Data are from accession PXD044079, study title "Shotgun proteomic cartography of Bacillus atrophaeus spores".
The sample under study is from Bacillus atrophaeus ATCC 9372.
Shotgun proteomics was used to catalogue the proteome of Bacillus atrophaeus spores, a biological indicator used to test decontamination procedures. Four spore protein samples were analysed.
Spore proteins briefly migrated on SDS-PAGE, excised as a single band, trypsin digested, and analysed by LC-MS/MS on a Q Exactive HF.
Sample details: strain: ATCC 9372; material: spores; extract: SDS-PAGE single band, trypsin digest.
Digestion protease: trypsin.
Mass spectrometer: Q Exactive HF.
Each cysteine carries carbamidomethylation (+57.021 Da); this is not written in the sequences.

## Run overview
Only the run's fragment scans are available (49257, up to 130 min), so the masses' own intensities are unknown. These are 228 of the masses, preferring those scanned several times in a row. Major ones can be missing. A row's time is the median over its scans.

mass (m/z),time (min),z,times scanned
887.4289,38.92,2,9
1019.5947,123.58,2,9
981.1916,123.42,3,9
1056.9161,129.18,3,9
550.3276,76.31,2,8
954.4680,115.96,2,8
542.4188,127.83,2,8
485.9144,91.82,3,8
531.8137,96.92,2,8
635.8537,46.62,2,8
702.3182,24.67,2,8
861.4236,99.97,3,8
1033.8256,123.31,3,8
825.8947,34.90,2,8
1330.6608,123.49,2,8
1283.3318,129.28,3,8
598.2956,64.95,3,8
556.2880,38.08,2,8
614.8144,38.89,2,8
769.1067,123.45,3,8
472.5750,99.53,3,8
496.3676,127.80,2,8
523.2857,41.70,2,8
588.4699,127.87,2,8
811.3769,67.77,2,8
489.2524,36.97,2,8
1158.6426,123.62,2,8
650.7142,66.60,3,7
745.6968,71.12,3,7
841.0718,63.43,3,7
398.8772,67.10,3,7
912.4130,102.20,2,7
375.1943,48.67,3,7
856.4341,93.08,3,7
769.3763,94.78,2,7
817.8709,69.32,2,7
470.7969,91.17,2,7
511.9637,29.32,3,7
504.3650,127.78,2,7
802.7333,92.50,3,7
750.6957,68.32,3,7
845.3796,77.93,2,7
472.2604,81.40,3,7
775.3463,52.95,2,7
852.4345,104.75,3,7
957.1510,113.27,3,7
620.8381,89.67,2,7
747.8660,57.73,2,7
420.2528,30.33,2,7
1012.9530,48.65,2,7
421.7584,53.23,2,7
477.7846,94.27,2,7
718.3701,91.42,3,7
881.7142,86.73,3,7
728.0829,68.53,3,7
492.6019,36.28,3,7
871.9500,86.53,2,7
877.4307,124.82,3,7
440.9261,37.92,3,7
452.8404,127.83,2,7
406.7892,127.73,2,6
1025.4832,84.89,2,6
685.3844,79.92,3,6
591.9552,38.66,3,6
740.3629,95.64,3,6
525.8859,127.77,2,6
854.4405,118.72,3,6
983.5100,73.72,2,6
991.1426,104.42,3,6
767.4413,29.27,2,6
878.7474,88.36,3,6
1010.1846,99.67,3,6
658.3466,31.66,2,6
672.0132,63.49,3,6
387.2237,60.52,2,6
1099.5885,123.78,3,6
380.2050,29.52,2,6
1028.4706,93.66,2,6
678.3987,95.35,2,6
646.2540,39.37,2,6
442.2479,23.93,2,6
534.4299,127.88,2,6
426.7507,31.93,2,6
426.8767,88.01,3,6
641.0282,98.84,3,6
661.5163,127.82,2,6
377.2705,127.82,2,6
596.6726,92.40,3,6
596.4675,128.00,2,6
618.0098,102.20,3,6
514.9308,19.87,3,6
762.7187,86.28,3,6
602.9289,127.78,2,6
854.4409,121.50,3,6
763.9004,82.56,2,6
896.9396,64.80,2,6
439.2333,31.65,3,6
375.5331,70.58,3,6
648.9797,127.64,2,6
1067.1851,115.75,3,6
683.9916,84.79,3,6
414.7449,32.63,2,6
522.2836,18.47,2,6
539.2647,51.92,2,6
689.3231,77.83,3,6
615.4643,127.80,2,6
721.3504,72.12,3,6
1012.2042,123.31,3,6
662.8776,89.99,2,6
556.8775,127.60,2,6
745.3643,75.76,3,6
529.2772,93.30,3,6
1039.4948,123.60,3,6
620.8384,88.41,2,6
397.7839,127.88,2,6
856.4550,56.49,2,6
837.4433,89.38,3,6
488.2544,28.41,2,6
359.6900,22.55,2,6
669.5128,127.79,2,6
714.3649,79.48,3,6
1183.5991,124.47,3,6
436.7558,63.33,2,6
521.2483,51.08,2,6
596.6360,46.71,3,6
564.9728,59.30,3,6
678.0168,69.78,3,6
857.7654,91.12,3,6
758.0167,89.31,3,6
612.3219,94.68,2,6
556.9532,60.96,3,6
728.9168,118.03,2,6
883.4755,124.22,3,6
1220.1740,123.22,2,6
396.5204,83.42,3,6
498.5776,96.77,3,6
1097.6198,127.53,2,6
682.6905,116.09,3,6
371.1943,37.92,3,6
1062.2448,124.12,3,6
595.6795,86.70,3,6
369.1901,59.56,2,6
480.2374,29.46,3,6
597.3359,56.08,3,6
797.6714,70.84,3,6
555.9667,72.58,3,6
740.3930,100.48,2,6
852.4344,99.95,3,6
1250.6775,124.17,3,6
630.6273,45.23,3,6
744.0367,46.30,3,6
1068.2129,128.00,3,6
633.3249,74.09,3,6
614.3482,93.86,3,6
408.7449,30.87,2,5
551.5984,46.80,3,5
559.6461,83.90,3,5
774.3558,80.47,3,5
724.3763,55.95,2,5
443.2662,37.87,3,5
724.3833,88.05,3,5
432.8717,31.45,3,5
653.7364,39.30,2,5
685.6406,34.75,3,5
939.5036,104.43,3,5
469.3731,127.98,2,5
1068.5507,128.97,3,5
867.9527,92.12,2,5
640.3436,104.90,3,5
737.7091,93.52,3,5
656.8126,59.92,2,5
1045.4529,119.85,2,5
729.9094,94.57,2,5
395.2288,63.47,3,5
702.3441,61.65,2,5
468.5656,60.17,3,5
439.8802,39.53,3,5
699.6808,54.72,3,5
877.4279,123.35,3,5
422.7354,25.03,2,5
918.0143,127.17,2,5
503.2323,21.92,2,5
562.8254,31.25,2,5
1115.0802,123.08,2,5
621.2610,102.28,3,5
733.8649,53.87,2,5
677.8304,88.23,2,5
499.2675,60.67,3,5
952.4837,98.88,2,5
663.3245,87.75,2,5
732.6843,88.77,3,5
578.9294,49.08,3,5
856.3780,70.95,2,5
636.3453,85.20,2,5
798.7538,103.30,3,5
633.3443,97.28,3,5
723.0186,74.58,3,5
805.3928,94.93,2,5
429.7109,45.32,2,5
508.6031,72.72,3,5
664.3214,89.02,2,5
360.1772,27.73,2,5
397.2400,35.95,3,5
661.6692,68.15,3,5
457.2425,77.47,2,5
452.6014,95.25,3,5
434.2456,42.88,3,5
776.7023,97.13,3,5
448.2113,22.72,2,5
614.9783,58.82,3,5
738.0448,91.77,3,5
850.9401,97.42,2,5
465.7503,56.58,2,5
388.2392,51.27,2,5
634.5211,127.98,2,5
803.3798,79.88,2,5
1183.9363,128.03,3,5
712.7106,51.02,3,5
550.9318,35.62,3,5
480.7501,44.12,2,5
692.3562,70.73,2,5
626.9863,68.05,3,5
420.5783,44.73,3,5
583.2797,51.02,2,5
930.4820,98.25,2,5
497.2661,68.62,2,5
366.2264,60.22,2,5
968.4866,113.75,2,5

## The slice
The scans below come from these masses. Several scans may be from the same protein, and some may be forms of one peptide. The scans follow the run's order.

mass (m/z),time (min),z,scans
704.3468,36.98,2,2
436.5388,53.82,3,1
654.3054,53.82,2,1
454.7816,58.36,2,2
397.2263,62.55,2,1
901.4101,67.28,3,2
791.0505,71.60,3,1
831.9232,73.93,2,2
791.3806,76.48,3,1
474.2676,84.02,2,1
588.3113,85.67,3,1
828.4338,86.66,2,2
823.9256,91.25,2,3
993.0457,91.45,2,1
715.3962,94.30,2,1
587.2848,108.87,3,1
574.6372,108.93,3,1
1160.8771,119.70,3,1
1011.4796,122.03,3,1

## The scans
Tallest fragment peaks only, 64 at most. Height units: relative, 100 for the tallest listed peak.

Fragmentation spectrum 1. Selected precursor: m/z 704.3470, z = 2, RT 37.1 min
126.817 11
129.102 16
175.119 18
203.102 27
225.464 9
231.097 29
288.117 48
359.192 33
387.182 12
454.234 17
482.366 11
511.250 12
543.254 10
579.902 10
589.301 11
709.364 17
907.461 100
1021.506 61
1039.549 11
Peptide: TEGVNPTGSFKDR
Match probability: 0.99
Alternative assignments: none
Annotated peaks:
ion	m/z
y1	175.119
y6	709.364
y8	907.461
y8++	454.234
y9	1021.506
y9++	511.250
y11++	589.301
b2	231.097
b3	288.117
b4	387.182
a2	203.102
a4	359.192

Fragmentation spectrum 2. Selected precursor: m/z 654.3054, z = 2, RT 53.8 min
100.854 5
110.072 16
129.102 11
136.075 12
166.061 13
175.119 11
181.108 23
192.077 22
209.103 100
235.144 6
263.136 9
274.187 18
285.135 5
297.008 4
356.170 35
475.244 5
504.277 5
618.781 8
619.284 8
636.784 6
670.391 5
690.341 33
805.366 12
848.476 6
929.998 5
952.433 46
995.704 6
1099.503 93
Peptide: AHFFDGETEVR
Match probability: 0.99
Alternative assignments: none
Annotated peaks:
ion	m/z
y1	175.119
y2	274.187
y4	504.277
y6	690.341
y7	805.366
y8	952.433
y9	1099.503
y10++	618.781
b2	209.103
b3	356.170
a2	181.108
int. HF	285.135
immonium H	110.072
y10++ isotope	619.284

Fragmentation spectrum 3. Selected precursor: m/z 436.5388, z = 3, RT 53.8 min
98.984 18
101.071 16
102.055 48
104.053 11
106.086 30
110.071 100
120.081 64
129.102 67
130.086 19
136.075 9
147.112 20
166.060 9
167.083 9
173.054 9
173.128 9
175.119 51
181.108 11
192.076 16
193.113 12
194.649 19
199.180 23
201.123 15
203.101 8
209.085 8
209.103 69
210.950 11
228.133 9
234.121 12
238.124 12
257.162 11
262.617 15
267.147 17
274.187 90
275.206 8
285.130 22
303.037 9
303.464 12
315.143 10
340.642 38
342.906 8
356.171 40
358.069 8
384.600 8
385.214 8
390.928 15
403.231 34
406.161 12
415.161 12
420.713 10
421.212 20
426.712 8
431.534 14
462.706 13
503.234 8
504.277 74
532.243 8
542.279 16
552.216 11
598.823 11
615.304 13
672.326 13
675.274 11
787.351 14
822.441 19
The same neutral mass as scan 2, at another charge and at about the same time. Recurring here: scan 2's b2, b3, y1, y2 and y4.
Peptide: AHFFDGETEVR
Match probability: 0.99
Alternative assignments: none
Annotated peaks:
ion	m/z
y1	175.119
y2	274.187
y3	403.231
y4	504.277
b2	209.103
b3	356.171
b4	503.234
y2-NH3	257.162
y3-H2O	385.214
y3-H2O++	193.113
y5-H2O	615.304
y6-H2O	672.326
y7-H2O	787.351
a2	181.108
int. DG	173.054
immonium E	102.055
immonium H	110.071
immonium F	120.081

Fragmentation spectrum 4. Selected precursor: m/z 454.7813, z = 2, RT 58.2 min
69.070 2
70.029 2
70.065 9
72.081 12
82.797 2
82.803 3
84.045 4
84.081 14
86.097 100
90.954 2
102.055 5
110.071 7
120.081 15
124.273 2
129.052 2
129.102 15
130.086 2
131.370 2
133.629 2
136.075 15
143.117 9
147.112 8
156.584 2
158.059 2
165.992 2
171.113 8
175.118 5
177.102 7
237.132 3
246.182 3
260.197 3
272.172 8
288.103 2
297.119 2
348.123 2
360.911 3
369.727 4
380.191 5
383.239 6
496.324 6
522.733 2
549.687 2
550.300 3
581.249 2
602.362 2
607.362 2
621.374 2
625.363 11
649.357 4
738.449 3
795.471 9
Peptide: LGIELHVK
Match probability: 0.99
Alternative assignments: none
Annotated peaks:
ion	m/z
y1	147.112
y2	246.182
y3	383.239
y4	496.324
y5	625.363
y6	738.449
y6++	369.727
y7	795.471
b2	171.113
y1-H2O	129.102
y1-NH3	130.086
a2	143.117
int. HV	237.132
int. ELH	380.191
immonium V	72.081
immonium E-H2O	84.045
immonium K-NH3	84.081
immonium L/I	86.097
immonium E	102.055
immonium H	110.071

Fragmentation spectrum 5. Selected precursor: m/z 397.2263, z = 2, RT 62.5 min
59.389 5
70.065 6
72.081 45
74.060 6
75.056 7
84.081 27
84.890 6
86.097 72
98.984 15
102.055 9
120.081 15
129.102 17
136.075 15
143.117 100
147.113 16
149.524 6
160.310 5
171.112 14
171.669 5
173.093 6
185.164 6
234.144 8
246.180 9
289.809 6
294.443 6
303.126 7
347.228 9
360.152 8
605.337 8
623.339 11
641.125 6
Peptide: GIEFTVK
Match probability: 0.90
Alternative assignments: none
Annotated peaks:
ion	m/z
y1	147.113
y2	246.180
y3	347.228
y5	623.339
b2	171.112
y1-H2O	129.102
a2	143.117
immonium V	72.081
immonium T	74.060
immonium K-NH3	84.081
immonium L/I	86.097
immonium E	102.055
immonium F	120.081

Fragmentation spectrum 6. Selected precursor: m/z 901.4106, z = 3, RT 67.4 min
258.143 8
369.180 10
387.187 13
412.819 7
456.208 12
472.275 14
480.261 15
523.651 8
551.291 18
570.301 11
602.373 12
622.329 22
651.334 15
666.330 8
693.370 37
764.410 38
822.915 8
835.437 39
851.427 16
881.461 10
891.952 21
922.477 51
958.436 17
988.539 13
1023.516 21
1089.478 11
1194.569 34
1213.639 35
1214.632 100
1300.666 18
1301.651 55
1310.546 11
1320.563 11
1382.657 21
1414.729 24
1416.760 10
Peptide: AKEEGNDTIMCASTGNTSAAAAAYAAR
Match probability: 0.90
Alternative assignments: none
Annotated peaks:
ion	m/z
y4	480.261
y5	551.291
y6	622.329
y7	693.370
y8	764.410
y9	835.437
y10	922.477
y11	1023.516
y13	1194.569
y15	1382.657
b9	958.436
b10	1089.478
b12	1320.563
int. KE	258.143
int. KEE	387.187

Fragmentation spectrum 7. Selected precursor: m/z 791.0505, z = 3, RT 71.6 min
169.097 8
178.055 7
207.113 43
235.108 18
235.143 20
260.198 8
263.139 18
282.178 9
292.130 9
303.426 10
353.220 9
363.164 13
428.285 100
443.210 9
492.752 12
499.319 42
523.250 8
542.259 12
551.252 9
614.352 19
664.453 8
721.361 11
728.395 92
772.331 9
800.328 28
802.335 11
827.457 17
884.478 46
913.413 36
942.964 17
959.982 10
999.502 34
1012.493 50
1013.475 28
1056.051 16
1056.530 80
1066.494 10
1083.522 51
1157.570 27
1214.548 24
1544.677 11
Peptide: AYQENGHIVAMTGDGVNDAPAIK
Match probability: 0.99
Alternative assignments: none
Annotated peaks:
ion	m/z
y2	260.198
y4	428.285
y5	499.319
y6	614.352
y7	728.395
y8	827.457
y9	884.478
y10	999.502
y11	1056.530
y12	1157.570
b2	235.108
b3	363.164
b7	800.328
b8	913.413
b9	1012.493
b10	1083.522
b10++	542.259
b11	1214.548
b15	1544.677
y15-NH3++	721.361
b10-NH3	1066.494
a2	207.113
a7	772.331
int. AP	169.097
int. PAI	282.178
int. YQ	292.130
int. APAI	353.220

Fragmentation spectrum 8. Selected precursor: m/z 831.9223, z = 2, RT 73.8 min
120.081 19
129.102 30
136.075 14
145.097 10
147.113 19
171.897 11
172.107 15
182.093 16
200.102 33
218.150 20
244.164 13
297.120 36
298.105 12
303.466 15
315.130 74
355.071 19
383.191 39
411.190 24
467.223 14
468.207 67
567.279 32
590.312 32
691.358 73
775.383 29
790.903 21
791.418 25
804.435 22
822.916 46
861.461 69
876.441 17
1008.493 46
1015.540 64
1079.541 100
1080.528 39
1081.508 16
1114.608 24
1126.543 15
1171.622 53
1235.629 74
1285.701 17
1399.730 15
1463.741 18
Peptide: QADIGVAM[Oxidation]GITGTDVAK
Match probability: 0.99
Alternative assignments: none
Annotated peaks:
ion	m/z
y1	147.113
y2	218.150
y6	590.312
y7	691.358
y8	804.435
y9	861.461
y10	1008.493
y11	1079.541
y13	1235.629
y15	1463.741
b2	200.102
b3	315.130
y1-H2O	129.102
y11-CH4SO	1015.540
y12-CH4SO	1114.608
y13-CH4SO	1171.622
b2-H2O	182.093
b3-H2O	297.120
b3-NH3	298.105
b4-NH3	411.190
b5-H2O	467.223
b5-NH3	468.207
b6-NH3	567.279
a2	172.107
precursor-H2O++	822.916

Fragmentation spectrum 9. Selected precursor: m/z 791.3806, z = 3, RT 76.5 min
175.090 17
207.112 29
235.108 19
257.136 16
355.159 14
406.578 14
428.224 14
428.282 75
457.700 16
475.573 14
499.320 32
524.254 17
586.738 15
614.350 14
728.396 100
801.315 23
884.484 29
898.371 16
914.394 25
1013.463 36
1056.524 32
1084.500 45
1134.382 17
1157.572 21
Against scan 7, the neutral mass is about 0.99 Da heavier. Shared peaks include that scan's b2, y4, y5, y6, y7, y9, y11 and y12. Shifted by that mass: scan 7's b7 to 801.315, b8 to 914.394, b9 to 1013.463, b10 to 1084.500.
Peptide: AYQEN[Deamidated]GHIVAMTGDGVNDAPAIK
Match probability: 0.90
Alternative assignments: AYQ[Deamidated]ENGHIVAMTGDGVNDAPAIK (0.05)
Too few site-determining ions to place the modification firmly.
Annotated peaks, taking the likeliest candidate:
ion	m/z
y4	428.282
y5	499.320
y6	614.350
y7	728.396
y9	884.484
y11	1056.524
y12	1157.572
b2	235.108
b7	801.315
b8	914.394
b8++	457.700
b9	1013.463
b10	1084.500
a2	207.112
int. DAPA	355.159

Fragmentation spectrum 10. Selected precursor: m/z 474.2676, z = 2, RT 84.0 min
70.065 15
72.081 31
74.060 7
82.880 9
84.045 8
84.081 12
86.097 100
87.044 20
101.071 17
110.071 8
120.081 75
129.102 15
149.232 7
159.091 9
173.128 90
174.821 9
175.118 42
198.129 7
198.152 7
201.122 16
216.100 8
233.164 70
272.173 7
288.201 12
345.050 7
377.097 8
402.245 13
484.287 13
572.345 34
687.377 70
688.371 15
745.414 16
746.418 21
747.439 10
Peptide: FIDGILNR
Match probability: 0.95
Alternative assignments: none
Annotated peaks:
ion	m/z
y1	175.118
y3	402.245
y5	572.345
y6	687.377
a2	233.164
immonium L/I	86.097
immonium F	120.081

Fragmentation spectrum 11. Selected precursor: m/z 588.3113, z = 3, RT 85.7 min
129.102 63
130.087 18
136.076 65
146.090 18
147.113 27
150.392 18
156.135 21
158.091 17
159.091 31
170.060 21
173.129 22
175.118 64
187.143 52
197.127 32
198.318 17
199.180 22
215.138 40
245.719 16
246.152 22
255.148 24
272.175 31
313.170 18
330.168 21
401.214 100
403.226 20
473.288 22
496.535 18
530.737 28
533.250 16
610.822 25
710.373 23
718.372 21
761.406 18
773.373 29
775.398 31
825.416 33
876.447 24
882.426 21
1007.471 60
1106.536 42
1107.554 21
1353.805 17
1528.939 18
Peptide: ITESLLVSFKEDPER
Match probability: 0.99
Alternative assignments: none
Annotated peaks:
ion	m/z
y1	175.118
y3	401.214
y6	773.373
y8	1007.471
y9	1106.536
y12++	710.373
y14++	825.416
b2	215.138
y1-NH3	158.091
b2-H2O	197.127
a2	187.143

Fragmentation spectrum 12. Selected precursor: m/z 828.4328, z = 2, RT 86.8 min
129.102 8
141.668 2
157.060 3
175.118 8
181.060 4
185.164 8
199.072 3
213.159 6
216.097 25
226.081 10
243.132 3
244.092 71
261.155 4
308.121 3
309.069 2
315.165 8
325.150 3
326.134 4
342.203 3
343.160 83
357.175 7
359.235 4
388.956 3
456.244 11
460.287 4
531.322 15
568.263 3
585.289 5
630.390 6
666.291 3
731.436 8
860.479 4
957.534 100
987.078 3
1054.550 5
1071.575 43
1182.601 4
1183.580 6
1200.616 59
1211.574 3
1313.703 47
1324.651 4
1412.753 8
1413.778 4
Peptide: NEVIENPETVATAIR
Match probability: 0.99
Alternative assignments: none
Annotated peaks:
ion	m/z
y1	175.118
y3	359.235
y4	460.287
y5	531.322
y6	630.390
y7	731.436
y8	860.479
y9	957.534
y10	1071.575
y11	1200.616
y12	1313.703
b2	244.092
b3	343.160
b4	456.244
b5	585.289
y10-NH3	1054.550
y11-H2O	1182.601
y11-NH3	1183.580
b2-H2O	226.081
b3-H2O	325.150
b3-NH3	326.134
b5-NH3	568.263
a2	216.097
a3	315.165
int. VI-CO	185.164
int. VI	213.159
int. IE	243.132
int. EVI	342.203
int. IEN	357.175

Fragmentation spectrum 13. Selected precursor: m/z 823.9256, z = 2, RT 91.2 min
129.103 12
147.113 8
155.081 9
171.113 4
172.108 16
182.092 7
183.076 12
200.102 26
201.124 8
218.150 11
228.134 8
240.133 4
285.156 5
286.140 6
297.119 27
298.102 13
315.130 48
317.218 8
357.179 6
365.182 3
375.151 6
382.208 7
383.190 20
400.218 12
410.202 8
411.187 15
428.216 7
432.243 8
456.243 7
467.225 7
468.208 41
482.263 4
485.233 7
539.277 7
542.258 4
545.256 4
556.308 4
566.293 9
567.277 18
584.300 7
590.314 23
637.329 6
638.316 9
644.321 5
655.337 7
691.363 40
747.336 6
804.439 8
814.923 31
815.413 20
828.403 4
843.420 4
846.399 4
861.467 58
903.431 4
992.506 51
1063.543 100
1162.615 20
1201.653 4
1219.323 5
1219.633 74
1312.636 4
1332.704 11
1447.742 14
Compared with scan 8, this peptide measures about 15.99 Da lighter. Recurring here: that scan's b2, b3, y1, y2, y6, y7, y8 and y9. Moved by the same mass: scan 8's y10 to 992.506, y11 to 1063.543, y13 to 1219.633, y15 to 1447.742.
Peptide: QADIGVAMGITGTDVAK
Match probability: 0.99
Alternative assignments: none
Annotated peaks:
ion	m/z
y1	147.113
y2	218.150
y3	317.218
y4	432.243
y6	590.314
y7	691.363
y8	804.439
y9	861.467
y10	992.506
y11	1063.543
y12	1162.615
y13	1219.633
y14	1332.704
y15	1447.742
b2	200.102
b3	315.130
b4	428.216
b5	485.233
b6	584.300
b7	655.337
y1-H2O	129.103
y2-NH3	201.124
b2-H2O	182.092
b2-NH3	183.076
b3-H2O	297.119
b3-NH3	298.102
b4-H2O	410.202
b4-NH3	411.187
b5-H2O	467.225
b5-NH3	468.208
b6-H2O	566.293
b6-NH3	567.277
b7-H2O	637.329
b7-NH3	638.316
a2	172.108
a4	400.218
a6	556.308
precursor-H2O++	814.923
precursor-NH3++	815.413
int. IG	171.113
int. GVA	228.134
int. DIG	286.140
int. ADIG	357.179
int. TGTD	375.151

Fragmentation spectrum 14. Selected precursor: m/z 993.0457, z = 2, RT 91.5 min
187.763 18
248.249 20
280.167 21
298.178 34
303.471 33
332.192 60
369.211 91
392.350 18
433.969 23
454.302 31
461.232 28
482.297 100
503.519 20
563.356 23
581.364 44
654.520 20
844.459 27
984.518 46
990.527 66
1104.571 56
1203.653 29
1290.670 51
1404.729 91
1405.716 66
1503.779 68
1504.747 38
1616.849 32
Peptide: SPIALVNSVNPYRIEGQK
Match probability: 0.99
Alternative assignments: none
Annotated peaks:
ion	m/z
y3	332.192
y4	461.232
y8	990.527
y9	1104.571
y10	1203.653
y11	1290.670
y12	1404.729
y13	1503.779
y14	1616.849
y15++	844.459
b3	298.178
b4	369.211
b5	482.297
b6	581.364
b3-H2O	280.167
b6-H2O	563.356
a5	454.302
precursor-NH3++	984.518

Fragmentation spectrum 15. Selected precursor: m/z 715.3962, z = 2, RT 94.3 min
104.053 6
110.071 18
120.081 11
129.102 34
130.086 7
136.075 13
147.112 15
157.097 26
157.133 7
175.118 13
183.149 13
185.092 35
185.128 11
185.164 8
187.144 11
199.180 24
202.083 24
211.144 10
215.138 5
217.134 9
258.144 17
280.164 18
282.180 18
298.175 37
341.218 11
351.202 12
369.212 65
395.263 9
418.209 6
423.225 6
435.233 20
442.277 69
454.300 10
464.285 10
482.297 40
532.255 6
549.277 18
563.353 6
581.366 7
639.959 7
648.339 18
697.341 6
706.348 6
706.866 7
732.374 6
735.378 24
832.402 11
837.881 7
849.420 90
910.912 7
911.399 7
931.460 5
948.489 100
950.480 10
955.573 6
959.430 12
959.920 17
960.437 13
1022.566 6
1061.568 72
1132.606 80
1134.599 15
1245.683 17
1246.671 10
Against scan 14, this peptide measures about 555.30 Da lighter. The peaks in common include that scan's b3, b4, b5 and b6. Shifted by that mass: that scan's y8 to 435.233 (y3 here), y9 to 549.277 (y4 here), y10 to 648.339 (y5 here), y11 to 735.378 (y6 here), y12 to 849.420 (y7 here).
Peptide: SPIALVNSVNPYR
Match probability: 0.99
Alternative assignments: none
Annotated peaks:
ion	m/z
y1	175.118
y3	435.233
y4	549.277
y5	648.339
y6	735.378
y7	849.420
y8	948.489
y9	1061.568
y10	1132.606
y11	1245.683
b2	185.092
b3	298.175
b4	369.212
b5	482.297
b6	581.366
y3-NH3	418.209
y4-NH3	532.255
y8-NH3	931.460
b3-H2O	280.164
b4-H2O	351.202
b5-H2O	464.285
b6-H2O	563.353
a2	157.097
a4	341.218
a5	454.300
int. IA-CO	157.133
int. PI-CO	183.149
int. IA	185.128
int. NS	202.083
int. PI	211.144
int. PIA	282.180
int. PIAL	395.263
immonium Y	136.075

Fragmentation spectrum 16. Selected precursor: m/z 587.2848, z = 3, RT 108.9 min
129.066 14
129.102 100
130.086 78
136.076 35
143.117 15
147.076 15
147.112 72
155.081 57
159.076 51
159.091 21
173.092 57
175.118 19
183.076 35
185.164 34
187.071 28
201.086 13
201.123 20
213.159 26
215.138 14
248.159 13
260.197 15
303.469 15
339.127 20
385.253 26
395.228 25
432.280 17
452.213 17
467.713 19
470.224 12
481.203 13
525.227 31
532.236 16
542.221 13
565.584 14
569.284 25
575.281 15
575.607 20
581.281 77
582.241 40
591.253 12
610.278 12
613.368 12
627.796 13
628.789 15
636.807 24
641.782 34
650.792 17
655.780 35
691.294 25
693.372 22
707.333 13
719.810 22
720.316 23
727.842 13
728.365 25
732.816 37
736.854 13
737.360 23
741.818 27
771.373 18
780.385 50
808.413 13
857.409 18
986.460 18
Peptide: EASSLVLVDDNFATIK with a calcium ion in place of two protons (+37.947 Da); the site is not settled
Match probability: 0.40
Alternative assignments: none
Annotated peaks:
ion	m/z
y1	147.112
y2	260.197
y4	432.280
y7	808.413
y8++	481.203
y11++	636.807
y14++	780.385
b2	201.086
y1-H2O	129.102
y1-NH3	130.086
y11-H2O++	627.796
y13-NH3++	728.365
y14-H2O++	771.373
b2-H2O	183.076
b5-H2O	470.224
b6-H2O	569.284
a2	173.092
precursor-H2O+++	581.281

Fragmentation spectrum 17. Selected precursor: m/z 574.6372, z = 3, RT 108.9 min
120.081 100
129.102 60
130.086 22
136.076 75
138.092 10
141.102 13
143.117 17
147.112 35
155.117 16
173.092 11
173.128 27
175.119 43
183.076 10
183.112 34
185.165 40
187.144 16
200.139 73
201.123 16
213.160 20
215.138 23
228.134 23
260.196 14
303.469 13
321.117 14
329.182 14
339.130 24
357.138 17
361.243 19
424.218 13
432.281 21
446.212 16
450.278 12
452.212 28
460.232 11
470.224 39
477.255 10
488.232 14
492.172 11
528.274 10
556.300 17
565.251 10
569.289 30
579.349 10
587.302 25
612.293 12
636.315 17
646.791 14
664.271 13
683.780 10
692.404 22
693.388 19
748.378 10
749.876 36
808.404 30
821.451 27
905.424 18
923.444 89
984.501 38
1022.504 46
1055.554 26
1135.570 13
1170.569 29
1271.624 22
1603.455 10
Peptide: EASSLVLVDDNFATIK
Match probability: 0.99
Alternative assignments: none
Annotated peaks:
ion	m/z
y1	147.112
y2	260.196
y3	361.243
y4	432.281
y5	579.349
y6	693.388
y7	808.404
y8	923.444
y9	1022.504
b5	488.232
b6	587.302
y1-H2O	129.102
y1-NH3	130.086
y8-H2O	905.424
b2-H2O	183.076
b4-H2O	357.138
b5-H2O	470.224
b6-H2O	569.289
a2	173.092
int. DDNF	492.172
immonium F	120.081

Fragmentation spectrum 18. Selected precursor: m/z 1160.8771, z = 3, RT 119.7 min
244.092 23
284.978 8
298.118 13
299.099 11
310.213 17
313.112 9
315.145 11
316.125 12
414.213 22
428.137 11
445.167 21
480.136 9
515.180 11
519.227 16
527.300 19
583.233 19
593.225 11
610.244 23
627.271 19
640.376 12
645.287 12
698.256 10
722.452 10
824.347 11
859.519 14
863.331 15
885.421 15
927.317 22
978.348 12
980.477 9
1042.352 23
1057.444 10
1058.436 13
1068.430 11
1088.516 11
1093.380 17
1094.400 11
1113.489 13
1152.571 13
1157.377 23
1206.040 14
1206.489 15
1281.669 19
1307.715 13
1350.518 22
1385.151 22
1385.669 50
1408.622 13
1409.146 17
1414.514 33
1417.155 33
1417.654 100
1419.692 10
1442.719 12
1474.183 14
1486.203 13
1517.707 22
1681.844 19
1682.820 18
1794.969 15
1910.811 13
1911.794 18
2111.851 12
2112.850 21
Peptide: unknown

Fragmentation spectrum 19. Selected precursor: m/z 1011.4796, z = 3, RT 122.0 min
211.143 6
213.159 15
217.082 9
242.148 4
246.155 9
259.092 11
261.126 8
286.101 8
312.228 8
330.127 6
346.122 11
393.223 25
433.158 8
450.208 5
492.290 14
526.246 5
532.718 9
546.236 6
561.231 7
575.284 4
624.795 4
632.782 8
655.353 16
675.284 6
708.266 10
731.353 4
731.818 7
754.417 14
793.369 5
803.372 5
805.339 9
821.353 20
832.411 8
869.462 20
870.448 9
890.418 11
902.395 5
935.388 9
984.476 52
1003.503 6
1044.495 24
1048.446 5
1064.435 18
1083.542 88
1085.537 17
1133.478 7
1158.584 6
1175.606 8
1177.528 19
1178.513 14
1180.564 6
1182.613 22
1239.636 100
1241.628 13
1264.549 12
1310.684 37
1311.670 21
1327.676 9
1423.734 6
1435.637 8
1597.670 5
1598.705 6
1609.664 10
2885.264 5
Peptide: IM[Oxidation]DGQM[Oxidation]LNELSSEELAGVVDDVYVFAR
Match probability: 0.99
Alternative assignments: none
Annotated peaks:
ion	m/z
y2	246.155
y3	393.223
y4	492.290
y5	655.353
y6	754.417
y8	984.476
y9	1083.542
y10	1182.613
y11	1239.636
b2	261.126
b5	561.231
b6	708.266
b7	821.353
b8	935.388
b9	1064.435
b10	1177.528
b11	1264.549
b14	1609.664
y15-H2O++	832.411
int. SE	217.082
int. LAG	242.148
int. EE	259.092
int. VDD	330.127
int. SEE	346.122
int. SSEE	433.158

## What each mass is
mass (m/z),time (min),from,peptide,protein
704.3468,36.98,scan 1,TEGVNPTGSFKDR,Threonine synthase (A0ABN3ZDR2)
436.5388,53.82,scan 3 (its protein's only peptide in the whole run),AHFFDGETEVR,Multiple sugar-binding transporter ATP-binding protein (A0ABN3ZJE3) (rests on one peptide)
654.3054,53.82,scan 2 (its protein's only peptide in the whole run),AHFFDGETEVR,Multiple sugar-binding transporter ATP-binding protein (A0ABN3ZJE3) (rests on one peptide)
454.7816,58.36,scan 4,LGIELHVK,Threonine synthase (A0ABN3ZDR2)
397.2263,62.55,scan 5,GIEFTVK,Mechanosensitive ion channel (A0ABM5LTU5)
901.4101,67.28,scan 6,AKEEGNDTIMCASTGNTSAAAAAYAAR,Threonine synthase (A0ABN3ZDR2)
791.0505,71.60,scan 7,AYQENGHIVAMTGDGVNDAPAIK,P-type calcium transport ATPase (A0ABN3ZBE9)
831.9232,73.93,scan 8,QADIGVAM[Oxidation]GITGTDVAK,P-type calcium transport ATPase (A0ABN3ZBE9)
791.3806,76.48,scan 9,AYQEN[Deamidated]GHIVAMTGDGVNDAPAIK (site uncertain),P-type calcium transport ATPase (A0ABN3ZBE9)
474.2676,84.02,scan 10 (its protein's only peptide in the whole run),FIDGILNR,Na+/H+ antiporter NhaC (A0ABM5LYT2) (rests on one peptide)
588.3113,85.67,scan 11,ITESLLVSFKEDPER,Mechanosensitive ion channel (A0ABM5LTU5)
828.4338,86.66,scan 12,NEVIENPETVATAIR,Threonine synthase (A0ABN3ZDR2)
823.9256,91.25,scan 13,QADIGVAMGITGTDVAK,P-type calcium transport ATPase (A0ABN3ZBE9)
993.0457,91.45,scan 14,SPIALVNSVNPYRIEGQK,Threonine synthase (A0ABN3ZDR2)
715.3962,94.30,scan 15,SPIALVNSVNPYR,Threonine synthase (A0ABN3ZDR2)
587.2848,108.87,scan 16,EASSLVLVDDNFATIK + a calcium ion in place of two protons (+37.947 Da) (site open) (only a guess),"P-type calcium transport ATPase (A0ABN3ZBE9), if the peptide is right"
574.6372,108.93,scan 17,EASSLVLVDDNFATIK,P-type calcium transport ATPase (A0ABN3ZBE9)
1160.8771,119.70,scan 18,unassigned,-
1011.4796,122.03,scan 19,IM[Oxidation]DGQM[Oxidation]LNELSSEELAGVVDDVYVFAR,P-type calcium transport ATPase (A0ABN3ZBE9)

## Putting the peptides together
- Scans 1, 4, 6, 12, 14 and 15: 6 peptides of Threonine synthase (BATR1942_13950, A0ABN3ZDR2). These scans cover residues 41-61, 70-96, 146-163 and 225-239 of its 352 residues.
- Scans 5 and 11: 2 peptides of Mechanosensitive ion channel (BATR1942_01580, A0ABM5LTU5). These scans cover residues 171-185 and 231-237 of its 278 residues.
- Scans 7, 8, 9, 13, 17 and 19: 4 peptides of P-type calcium transport ATPase (BATR1942_05620, A0ABN3ZBE9). These scans cover residues 582-608 and 620-675 of its 890 residues. Scan 16 may belong here too.